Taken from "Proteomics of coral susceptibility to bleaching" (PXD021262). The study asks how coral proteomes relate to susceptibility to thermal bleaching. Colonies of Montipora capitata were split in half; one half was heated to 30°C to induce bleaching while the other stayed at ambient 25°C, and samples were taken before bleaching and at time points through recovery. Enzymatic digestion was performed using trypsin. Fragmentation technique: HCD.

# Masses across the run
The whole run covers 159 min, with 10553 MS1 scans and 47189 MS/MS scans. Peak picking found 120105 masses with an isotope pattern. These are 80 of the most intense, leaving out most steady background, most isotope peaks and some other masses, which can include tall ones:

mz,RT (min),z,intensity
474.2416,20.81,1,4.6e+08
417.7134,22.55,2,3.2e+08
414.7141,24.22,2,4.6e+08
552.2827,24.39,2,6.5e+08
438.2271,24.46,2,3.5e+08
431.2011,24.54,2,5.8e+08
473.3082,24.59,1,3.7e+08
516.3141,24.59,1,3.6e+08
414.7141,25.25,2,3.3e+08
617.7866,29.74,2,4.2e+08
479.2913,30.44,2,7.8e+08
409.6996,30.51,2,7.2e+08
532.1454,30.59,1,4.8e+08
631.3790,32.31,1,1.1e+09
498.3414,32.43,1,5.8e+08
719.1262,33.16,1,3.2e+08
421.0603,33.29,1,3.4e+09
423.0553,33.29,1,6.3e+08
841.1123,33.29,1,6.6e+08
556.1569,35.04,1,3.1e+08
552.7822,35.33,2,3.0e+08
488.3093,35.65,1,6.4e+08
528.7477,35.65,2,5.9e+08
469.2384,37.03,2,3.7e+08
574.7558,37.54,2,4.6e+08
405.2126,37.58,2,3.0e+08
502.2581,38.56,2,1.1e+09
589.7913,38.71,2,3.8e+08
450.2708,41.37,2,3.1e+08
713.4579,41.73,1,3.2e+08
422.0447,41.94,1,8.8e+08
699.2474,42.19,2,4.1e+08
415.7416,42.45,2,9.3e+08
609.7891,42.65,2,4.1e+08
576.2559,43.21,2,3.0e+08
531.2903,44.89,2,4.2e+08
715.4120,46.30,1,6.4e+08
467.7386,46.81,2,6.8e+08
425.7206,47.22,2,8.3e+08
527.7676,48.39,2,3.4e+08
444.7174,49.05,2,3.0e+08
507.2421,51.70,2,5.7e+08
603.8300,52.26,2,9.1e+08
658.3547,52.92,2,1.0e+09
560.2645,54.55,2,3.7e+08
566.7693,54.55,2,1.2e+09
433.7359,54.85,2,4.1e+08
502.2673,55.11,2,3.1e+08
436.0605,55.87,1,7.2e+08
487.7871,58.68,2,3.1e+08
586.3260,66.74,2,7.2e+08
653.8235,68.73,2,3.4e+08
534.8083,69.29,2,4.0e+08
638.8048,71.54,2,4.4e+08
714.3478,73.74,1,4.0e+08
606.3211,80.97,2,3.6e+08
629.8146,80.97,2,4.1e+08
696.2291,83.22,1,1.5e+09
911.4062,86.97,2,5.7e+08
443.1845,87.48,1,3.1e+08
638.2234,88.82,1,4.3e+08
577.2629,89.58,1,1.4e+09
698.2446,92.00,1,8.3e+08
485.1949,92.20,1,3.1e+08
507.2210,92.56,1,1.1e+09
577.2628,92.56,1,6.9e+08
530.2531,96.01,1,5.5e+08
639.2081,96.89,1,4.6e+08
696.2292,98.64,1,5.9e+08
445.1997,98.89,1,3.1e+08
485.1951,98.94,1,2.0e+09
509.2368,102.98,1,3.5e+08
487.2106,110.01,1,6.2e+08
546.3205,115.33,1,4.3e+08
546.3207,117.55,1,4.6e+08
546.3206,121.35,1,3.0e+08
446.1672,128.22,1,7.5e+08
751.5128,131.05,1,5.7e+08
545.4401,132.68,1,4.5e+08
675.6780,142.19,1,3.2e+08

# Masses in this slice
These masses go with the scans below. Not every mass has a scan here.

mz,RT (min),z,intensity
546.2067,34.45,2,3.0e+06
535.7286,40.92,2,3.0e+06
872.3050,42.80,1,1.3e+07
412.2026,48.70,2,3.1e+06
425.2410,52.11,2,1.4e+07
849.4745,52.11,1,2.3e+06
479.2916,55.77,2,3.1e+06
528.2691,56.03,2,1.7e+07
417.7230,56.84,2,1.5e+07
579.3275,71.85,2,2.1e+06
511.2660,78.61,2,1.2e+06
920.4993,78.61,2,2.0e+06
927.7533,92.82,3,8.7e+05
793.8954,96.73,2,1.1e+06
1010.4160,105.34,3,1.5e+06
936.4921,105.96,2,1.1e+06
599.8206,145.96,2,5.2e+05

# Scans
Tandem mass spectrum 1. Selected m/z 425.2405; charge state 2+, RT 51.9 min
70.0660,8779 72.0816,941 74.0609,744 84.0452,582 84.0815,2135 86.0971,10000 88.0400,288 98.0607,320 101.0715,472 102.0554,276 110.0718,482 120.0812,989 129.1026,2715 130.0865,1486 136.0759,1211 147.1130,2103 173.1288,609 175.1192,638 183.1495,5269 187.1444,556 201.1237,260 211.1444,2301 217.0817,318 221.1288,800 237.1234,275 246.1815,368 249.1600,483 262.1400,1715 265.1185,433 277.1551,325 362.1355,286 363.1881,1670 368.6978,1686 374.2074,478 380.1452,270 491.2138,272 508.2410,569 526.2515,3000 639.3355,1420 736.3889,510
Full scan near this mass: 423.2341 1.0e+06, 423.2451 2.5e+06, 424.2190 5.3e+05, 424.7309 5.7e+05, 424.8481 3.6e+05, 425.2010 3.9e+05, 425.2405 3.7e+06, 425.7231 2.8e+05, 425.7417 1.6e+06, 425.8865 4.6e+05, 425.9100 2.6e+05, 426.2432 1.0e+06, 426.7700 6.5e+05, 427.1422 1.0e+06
Peptide matches:
  IPLYESK	very likely
Peak assignments: 86.0971 is imm L/I; 70.0660 is imm P; 183.1495 is a(2); 526.2515 is y(4); 129.1026 is y(1)-H2O; 211.1444 is b(2); 84.0815 is imm K-NH3; 147.1130 is y(1); 368.6978 is y(6)++; 363.1881 is y(3); 130.0865 is y(1)-NH3; 639.3355 is y(5); 136.0759 is imm Y; 84.0452 is imm E-H2O; 508.2410 is y(4)-H2O; 736.3889 is y(6); 249.1600 is LY-CO internal; 374.2074 is PLY internal; 277.1551 is LY internal; 217.0817 is ES internal; 362.1355 is YES-H2O internal; 102.0554 is imm E; 380.1452 is YES internal

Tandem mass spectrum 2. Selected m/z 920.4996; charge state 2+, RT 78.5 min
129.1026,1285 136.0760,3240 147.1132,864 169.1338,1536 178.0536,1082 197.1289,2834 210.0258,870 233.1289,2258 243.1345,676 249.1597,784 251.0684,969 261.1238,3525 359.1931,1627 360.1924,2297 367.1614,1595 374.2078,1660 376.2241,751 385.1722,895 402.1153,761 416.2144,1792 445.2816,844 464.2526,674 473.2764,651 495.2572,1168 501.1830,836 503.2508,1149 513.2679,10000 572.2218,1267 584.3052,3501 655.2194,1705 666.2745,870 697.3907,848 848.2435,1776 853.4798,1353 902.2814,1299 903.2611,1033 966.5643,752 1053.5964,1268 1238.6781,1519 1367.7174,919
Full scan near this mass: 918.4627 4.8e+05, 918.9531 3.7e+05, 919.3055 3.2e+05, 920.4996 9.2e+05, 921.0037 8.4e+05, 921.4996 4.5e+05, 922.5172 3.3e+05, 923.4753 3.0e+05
Peptide matches:
  VPYIEGQSIGVIAPGPDK	near certain
Peak assignments: 513.2679 is y(5); 261.1238 is PY internal; 584.3052 is y(6); 136.0760 is imm Y; 197.1289 is b(2); 360.1924 is b(3); 233.1289 is PY-CO internal; 416.2144 is y(4); 374.2078 is PYI internal; 359.1931 is y(3); 367.1614 is PGPD internal; 169.1338 is a(2); 1238.6781 is y(13); 853.4798 is y(9); 129.1026 is y(1)-H2O; 1053.5964 is y(11); 495.2572 is y(5)-H2O; 503.2508 is PYIE internal; 1367.7174 is y(14); 147.1132 is y(1); 697.3907 is y(7); 445.2816 is a(4); 966.5643 is y(10); 243.1345 is IE internal; 473.2764 is b(4)

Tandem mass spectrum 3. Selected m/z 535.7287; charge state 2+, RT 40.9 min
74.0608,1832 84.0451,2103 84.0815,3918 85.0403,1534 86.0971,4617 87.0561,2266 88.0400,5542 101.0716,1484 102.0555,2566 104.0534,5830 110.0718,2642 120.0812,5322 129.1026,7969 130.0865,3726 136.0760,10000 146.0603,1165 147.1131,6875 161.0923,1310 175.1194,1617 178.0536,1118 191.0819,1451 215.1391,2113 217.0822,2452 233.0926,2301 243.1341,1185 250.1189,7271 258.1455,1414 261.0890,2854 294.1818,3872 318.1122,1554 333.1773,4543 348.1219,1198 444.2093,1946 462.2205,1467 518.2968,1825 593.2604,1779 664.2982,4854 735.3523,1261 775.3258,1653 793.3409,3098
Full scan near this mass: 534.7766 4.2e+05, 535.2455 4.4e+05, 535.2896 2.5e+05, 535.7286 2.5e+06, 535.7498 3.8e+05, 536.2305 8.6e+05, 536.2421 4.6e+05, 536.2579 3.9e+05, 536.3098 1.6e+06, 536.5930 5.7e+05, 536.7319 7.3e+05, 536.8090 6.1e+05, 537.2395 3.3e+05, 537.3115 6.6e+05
Peptide matches:
  NYEAMEGEK	near certain
Peak assignments: 136.0760 is imm Y; 129.1026 is y(1)-H2O; 250.1189 is a(2); 147.1131 is y(1); 104.0534 is imm M; 664.2982 is y(6); 333.1773 is y(3); 84.0815 is imm K-NH3; 130.0865 is y(1)-NH3; 793.3409 is y(7); 261.0890 is b(2)-NH3; 102.0555 is imm E; 87.0561 is a(1); 84.0451 is imm E-H2O; 444.2093 is y(4)-H2O; 593.2604 is y(5); 775.3258 is y(7)-H2O; 318.1122 is MEG internal; 462.2205 is y(4); 258.1455 is y(2)-H2O

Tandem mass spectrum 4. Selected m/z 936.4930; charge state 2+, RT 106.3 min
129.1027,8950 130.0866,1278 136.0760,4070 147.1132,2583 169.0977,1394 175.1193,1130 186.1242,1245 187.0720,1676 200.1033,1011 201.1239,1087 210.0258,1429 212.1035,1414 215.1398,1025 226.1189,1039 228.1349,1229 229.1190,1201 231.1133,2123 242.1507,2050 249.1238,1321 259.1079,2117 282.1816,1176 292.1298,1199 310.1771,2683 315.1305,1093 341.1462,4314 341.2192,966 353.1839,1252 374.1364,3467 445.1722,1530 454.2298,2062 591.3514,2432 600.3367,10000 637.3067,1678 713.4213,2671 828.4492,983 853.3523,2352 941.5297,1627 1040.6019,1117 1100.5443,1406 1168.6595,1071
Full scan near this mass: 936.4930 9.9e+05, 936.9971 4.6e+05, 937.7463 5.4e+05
Peptide matches:
  EFDAQIQVLDIPNEIK	very likely
Peak assignments: 600.3367 is y(5); 129.1027 is y(1)-H2O; 341.1462 is PNE internal; 374.1364 is b(3)-H2O; 713.4213 is y(6); 147.1132 is y(1); 259.1079 is b(2)-H2O; 454.2298 is IPNE internal; 941.5297 is y(8); 445.1722 is b(4)-H2O; 249.1238 is a(2); 130.0866 is y(1)-NH3; 1040.6019 is y(9); 315.1305 is DAQ internal; 1168.6595 is y(10); 828.4492 is y(7); 341.2192 is IQV internal

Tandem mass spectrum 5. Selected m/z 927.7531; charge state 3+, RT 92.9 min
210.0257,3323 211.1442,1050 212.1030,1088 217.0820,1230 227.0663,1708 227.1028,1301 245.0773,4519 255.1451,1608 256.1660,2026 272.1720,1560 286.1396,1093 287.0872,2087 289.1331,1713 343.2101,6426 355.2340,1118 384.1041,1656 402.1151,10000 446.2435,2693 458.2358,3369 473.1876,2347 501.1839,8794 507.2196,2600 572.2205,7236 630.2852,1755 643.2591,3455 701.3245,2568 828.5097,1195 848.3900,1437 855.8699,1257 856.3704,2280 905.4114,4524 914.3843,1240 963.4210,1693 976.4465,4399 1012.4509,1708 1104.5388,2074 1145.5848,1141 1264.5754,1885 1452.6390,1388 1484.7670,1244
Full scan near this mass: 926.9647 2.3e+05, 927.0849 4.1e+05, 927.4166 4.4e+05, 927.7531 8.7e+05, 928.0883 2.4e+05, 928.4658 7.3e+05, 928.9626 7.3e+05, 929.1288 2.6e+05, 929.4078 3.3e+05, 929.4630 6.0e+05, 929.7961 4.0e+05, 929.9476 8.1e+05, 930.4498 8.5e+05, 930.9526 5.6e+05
Peptide matches: not identified

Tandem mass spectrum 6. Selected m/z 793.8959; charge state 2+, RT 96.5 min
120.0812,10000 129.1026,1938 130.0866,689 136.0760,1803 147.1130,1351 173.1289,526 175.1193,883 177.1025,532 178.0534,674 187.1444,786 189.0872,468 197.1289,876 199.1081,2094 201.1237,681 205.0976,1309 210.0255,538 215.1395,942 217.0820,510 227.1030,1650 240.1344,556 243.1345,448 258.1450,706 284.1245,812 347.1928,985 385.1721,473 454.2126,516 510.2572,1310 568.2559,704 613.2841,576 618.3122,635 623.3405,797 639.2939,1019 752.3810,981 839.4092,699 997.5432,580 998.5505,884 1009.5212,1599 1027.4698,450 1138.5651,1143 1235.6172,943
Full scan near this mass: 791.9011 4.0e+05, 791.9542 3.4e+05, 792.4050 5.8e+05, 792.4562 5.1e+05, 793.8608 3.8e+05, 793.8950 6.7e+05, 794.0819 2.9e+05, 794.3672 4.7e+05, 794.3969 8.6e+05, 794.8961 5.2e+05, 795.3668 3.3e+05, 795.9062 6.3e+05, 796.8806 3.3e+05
Peptide matches:
  FGFPEGTVELYAEK	near certain
Peak assignments: 120.0812 is imm F; 199.1081 is PE-CO internal; 129.1026 is y(1)-H2O; 136.0760 is imm Y; 227.1030 is PE internal; 1009.5212 is y(9); 147.1130 is y(1); 510.2572 is y(4); 205.0976 is b(2); 1138.5651 is y(10); 347.1928 is y(3); 752.3810 is y(6); 1235.6172 is y(11); 215.1395 is EL-CO internal; 284.1245 is PEG internal; 623.3405 is y(5); 258.1450 is y(2)-H2O; 130.0866 is y(1)-NH3; 201.1237 is TV internal; 618.3122 is y(11)++; 613.2841 is PEGTVE internal; 177.1025 is a(2); 173.1289 is TV-CO internal; 385.1721 is PEGT internal; 243.1345 is EL internal

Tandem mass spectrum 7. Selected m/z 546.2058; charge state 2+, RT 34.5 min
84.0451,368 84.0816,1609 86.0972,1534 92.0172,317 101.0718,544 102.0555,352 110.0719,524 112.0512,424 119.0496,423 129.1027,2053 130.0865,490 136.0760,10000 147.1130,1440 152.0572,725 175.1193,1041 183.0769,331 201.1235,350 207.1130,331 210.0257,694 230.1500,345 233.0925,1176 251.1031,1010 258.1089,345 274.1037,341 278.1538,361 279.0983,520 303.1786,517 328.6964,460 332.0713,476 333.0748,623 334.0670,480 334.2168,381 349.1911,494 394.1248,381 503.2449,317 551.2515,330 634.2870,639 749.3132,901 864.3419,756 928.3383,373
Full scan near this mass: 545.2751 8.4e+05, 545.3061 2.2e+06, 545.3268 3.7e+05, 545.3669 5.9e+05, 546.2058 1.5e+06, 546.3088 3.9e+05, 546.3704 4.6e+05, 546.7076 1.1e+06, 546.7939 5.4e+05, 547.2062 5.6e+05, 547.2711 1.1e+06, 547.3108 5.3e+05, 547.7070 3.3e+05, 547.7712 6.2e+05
Peptide matches:
  YDDM(+15.99)ADAM(+15.99)K	near certain
Peak assignments: 136.0760 is imm Y; 129.1027 is y(1)-H2O; 84.0816 is imm K-NH3; 147.1130 is y(1); 251.1031 is a(2); 749.3132 is y(7)-CH4SO; 864.3419 is y(8)-CH4SO; 634.2870 is y(6)-CH4SO; 279.0983 is b(2); 130.0865 is y(1)-NH3; 394.1248 is b(3); 928.3383 is y(8); 230.1500 is y(2)-CH4SO; 258.1089 is ADA internal; 551.2515 is y(5)

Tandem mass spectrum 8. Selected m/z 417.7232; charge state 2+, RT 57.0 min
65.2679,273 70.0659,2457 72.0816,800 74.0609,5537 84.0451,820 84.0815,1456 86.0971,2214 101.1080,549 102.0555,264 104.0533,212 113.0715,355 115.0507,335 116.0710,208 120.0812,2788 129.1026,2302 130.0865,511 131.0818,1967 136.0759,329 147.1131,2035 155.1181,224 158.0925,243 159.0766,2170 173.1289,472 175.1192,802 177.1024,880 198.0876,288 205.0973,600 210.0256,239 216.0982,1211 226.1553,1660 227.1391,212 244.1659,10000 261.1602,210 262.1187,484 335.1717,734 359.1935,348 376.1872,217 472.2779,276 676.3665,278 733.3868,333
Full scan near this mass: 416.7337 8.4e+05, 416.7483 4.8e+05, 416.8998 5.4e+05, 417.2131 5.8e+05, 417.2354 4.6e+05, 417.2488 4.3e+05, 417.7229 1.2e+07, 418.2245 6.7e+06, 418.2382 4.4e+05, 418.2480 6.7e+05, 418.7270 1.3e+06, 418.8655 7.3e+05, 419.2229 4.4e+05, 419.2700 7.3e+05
Peptide matches:
  TGGFLDPK	near certain
Peak assignments: 244.1659 is y(2); 74.0609 is a(1); 120.0812 is imm F; 70.0659 is imm P; 129.1026 is y(1)-H2O; 86.0971 is imm L/I; 159.0766 is b(2); 147.1131 is y(1); 131.0818 is a(2); 226.1553 is y(2)-H2O; 84.0815 is imm K-NH3; 216.0982 is b(3); 177.1024 is GF-CO internal; 205.0973 is GF internal; 101.1080 is imm K; 130.0865 is y(1)-NH3; 262.1187 is GGF internal; 359.1935 is y(3); 115.0507 is GG internal; 733.3868 is y(7); 198.0876 is b(3)-H2O; 676.3665 is y(6); 472.2779 is y(4); 376.1872 is FLD internal; 227.1391 is y(2)-NH3; 261.1602 is FL internal

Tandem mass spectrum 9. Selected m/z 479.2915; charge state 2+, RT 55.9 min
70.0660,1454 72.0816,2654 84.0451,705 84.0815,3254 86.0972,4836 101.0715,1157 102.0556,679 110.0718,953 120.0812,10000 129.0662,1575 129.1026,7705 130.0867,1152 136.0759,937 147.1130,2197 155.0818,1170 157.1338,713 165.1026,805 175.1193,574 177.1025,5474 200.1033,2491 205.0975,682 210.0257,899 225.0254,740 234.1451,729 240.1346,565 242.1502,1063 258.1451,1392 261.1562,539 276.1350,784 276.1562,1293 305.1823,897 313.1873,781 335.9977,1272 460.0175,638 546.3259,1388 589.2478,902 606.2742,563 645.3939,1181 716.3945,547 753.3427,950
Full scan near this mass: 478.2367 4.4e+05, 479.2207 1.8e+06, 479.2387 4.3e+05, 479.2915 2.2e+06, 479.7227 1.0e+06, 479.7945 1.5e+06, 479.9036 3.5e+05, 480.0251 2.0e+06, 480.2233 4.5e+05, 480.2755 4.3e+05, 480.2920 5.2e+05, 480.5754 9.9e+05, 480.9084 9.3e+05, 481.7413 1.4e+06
Peptide matches:
  GAALVAAVASK	near certain
Peak assignments: 129.1026 is y(1)-H2O; 86.0972 is imm L/I; 84.0815 is imm K-NH3; 72.0816 is imm V; 200.1033 is b(3); 147.1130 is y(1); 129.0662 is b(2); 258.1451 is VAS internal; 546.3259 is y(6); 645.3939 is y(7); 101.0715 is a(2); 130.0867 is y(1)-NH3; 242.1502 is VAA internal; 305.1823 is y(3); 313.1873 is b(4); 234.1451 is y(2); 240.1346 is VAS-H2O internal

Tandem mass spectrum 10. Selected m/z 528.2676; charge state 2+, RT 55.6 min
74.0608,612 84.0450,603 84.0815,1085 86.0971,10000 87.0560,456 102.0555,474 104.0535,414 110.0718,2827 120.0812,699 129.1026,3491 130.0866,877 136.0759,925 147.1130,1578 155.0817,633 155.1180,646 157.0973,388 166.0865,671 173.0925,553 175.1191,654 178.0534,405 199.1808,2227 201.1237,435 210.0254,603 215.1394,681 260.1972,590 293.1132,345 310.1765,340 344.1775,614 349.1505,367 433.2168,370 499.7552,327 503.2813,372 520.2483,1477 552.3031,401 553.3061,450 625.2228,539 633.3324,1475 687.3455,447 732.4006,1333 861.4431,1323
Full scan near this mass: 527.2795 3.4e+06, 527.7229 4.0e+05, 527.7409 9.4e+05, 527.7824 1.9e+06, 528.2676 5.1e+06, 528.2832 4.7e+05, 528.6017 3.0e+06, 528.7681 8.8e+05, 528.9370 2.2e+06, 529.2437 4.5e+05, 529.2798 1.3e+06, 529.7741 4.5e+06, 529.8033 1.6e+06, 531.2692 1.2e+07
Peptide matches: unassigned

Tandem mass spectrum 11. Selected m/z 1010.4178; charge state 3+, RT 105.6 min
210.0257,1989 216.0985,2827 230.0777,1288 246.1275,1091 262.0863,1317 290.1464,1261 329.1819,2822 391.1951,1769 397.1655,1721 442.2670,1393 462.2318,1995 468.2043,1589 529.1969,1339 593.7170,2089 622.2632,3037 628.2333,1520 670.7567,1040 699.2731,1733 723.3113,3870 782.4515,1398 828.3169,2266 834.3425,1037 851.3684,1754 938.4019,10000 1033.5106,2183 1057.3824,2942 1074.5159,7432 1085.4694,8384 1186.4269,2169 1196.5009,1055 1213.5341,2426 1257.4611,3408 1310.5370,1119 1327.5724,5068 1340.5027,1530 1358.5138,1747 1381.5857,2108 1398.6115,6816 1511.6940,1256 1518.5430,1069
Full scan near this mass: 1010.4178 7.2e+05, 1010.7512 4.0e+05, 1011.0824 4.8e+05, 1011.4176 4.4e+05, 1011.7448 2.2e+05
Peptide matches: unknown

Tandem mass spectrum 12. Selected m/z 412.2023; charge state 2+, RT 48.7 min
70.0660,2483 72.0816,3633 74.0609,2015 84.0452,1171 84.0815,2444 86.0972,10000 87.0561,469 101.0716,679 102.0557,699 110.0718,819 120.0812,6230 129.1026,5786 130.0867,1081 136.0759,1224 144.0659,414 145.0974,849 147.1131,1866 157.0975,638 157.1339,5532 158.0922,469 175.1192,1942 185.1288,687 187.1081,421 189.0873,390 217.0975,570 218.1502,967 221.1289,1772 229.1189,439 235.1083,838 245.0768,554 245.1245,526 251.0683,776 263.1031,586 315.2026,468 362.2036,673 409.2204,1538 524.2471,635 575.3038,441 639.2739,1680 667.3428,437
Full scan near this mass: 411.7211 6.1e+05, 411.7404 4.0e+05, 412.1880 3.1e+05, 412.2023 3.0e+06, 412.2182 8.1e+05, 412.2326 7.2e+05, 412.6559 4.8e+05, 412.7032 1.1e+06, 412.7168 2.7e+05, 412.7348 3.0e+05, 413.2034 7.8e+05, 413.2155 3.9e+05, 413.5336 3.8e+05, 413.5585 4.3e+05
Peptide matches: no confident match

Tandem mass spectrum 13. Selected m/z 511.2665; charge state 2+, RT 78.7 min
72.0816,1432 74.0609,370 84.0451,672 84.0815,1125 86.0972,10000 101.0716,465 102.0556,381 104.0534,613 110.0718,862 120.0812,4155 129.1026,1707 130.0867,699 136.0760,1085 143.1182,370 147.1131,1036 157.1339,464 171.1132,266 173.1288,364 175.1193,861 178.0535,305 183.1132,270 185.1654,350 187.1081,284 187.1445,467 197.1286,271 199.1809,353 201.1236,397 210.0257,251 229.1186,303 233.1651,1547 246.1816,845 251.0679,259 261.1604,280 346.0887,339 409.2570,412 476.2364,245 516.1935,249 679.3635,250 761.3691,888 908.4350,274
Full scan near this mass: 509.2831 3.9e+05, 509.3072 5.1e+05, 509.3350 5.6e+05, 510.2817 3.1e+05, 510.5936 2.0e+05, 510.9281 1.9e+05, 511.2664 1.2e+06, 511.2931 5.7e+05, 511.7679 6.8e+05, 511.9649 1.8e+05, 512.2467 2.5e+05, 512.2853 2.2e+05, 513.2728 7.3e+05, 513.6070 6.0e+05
Peptide matches:
  IFGLDDDVK	near certain
Peak assignments: 86.0972 is imm L/I; 120.0812 is imm F; 129.1026 is y(1)-H2O; 233.1651 is a(2); 72.0816 is imm V; 84.0815 is imm K-NH3; 147.1131 is y(1); 761.3691 is y(7); 246.1816 is y(2); 130.0867 is y(1)-NH3; 201.1236 is LD-CO internal; 143.1182 is GL-CO internal; 346.0887 is DDD internal; 229.1186 is LD internal; 261.1604 is b(2); 908.4350 is y(8); 171.1132 is GL internal; 476.2364 is y(4)

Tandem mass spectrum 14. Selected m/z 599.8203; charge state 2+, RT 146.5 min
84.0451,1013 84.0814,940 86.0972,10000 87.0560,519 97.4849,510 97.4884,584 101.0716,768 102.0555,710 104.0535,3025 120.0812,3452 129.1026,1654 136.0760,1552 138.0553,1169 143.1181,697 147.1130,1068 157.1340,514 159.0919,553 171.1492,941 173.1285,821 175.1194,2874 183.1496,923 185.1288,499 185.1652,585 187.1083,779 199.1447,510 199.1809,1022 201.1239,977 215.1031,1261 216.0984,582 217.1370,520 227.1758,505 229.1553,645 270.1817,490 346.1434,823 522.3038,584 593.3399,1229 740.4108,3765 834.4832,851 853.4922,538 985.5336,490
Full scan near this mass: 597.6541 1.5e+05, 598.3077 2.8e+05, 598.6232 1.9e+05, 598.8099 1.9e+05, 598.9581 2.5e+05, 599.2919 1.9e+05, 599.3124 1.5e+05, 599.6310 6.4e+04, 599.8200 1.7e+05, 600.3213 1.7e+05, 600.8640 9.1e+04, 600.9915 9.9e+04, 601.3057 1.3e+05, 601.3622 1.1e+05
Peptide matches:
  VDMIFASFIR	near certain
Peak assignments: 86.0972 is imm L/I; 740.4108 is y(6); 120.0812 is imm F; 104.0535 is imm M; 175.1194 is y(1); 215.1031 is b(2); 593.3399 is y(5); 346.1434 is b(3); 187.1083 is a(2); 522.3038 is y(4); 853.4922 is y(7)

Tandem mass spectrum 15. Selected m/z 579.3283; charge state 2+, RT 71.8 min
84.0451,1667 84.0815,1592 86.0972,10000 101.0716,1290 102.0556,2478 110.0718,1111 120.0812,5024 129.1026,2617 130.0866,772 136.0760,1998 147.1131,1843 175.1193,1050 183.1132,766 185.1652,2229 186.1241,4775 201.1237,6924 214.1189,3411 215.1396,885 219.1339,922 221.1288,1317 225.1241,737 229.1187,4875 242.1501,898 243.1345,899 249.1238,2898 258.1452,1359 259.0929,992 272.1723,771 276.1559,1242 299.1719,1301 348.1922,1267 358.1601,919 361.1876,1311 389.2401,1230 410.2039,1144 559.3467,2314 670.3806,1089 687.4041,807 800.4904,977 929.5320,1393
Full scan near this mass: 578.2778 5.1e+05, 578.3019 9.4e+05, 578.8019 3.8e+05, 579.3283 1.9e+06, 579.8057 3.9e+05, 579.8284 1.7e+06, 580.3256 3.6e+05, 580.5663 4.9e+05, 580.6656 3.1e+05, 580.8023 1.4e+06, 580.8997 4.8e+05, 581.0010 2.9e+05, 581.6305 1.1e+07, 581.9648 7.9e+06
Peptide matches:
  VEELQGLLEK	near certain
Peak assignments: 86.0972 is imm L/I; 201.1237 is a(2); 229.1187 is b(2); 129.1026 is y(1)-H2O; 102.0556 is imm E; 559.3467 is y(5); 147.1131 is y(1); 84.0451 is imm E-H2O; 84.0815 is imm K-NH3; 929.5320 is y(8); 258.1452 is y(2)-H2O; 299.1719 is LQG internal; 101.0716 is imm Q; 276.1559 is y(2); 389.2401 is y(3); 670.3806 is y(6)-NH3; 259.0929 is EE internal; 800.4904 is y(7); 358.1601 is b(3); 243.1345 is EL internal; 242.1501 is LQ internal; 215.1396 is EL-CO internal; 687.4041 is y(6); 130.0866 is y(1)-NH3; 225.1241 is EL-H2O internal

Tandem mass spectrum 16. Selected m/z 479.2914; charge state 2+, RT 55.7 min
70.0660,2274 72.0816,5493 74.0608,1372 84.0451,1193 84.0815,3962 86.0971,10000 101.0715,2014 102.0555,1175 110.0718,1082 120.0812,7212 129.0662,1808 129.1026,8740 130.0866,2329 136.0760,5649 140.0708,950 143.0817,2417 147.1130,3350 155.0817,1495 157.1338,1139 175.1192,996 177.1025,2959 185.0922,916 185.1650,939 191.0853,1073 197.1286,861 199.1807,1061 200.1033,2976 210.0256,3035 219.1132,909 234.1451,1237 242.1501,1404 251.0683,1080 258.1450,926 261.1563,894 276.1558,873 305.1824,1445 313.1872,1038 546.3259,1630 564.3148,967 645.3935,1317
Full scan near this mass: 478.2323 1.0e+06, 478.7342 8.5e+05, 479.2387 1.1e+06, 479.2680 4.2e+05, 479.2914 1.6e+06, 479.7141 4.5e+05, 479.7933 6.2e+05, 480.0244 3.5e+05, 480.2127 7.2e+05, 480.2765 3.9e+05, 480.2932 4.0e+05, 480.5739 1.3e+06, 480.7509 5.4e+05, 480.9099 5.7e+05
Same precursor as scan 9 and at about the same time. The peaks in common include that scan's b(2), b(3), b(4), y(1), y(2), y(3), y(6) and y(7).
Peptide matches:
  GAALVAAVASK	near certain
Peak assignments: 86.0971 is imm L/I; 129.1026 is y(1)-H2O; 72.0816 is imm V; 84.0815 is imm K-NH3; 147.1130 is y(1); 200.1033 is b(3); 130.0866 is y(1)-NH3; 101.0715 is a(2); 129.0662 is b(2); 546.3259 is y(6); 305.1824 is y(3); 242.1501 is VAA internal; 645.3935 is y(7); 234.1451 is y(2); 313.1872 is b(4); 258.1450 is VAS internal

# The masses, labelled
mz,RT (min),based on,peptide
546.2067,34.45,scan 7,YDDM(+15.99)ADAM(+15.99)K
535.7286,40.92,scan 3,NYEAMEGEK
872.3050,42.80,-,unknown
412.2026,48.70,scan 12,unknown
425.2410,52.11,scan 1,IPLYESK
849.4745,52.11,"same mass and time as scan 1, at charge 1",IPLYESK
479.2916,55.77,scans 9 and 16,GAALVAAVASK
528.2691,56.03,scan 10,unknown
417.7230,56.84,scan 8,TGGFLDPK
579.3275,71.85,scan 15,VEELQGLLEK
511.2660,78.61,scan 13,IFGLDDDVK
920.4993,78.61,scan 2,VPYIEGQSIGVIAPGPDK
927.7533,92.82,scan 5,unknown
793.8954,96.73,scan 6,FGFPEGTVELYAEK
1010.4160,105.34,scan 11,unknown
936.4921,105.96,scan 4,EFDAQIQVLDIPNEIK
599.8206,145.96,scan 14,VDMIFASFIR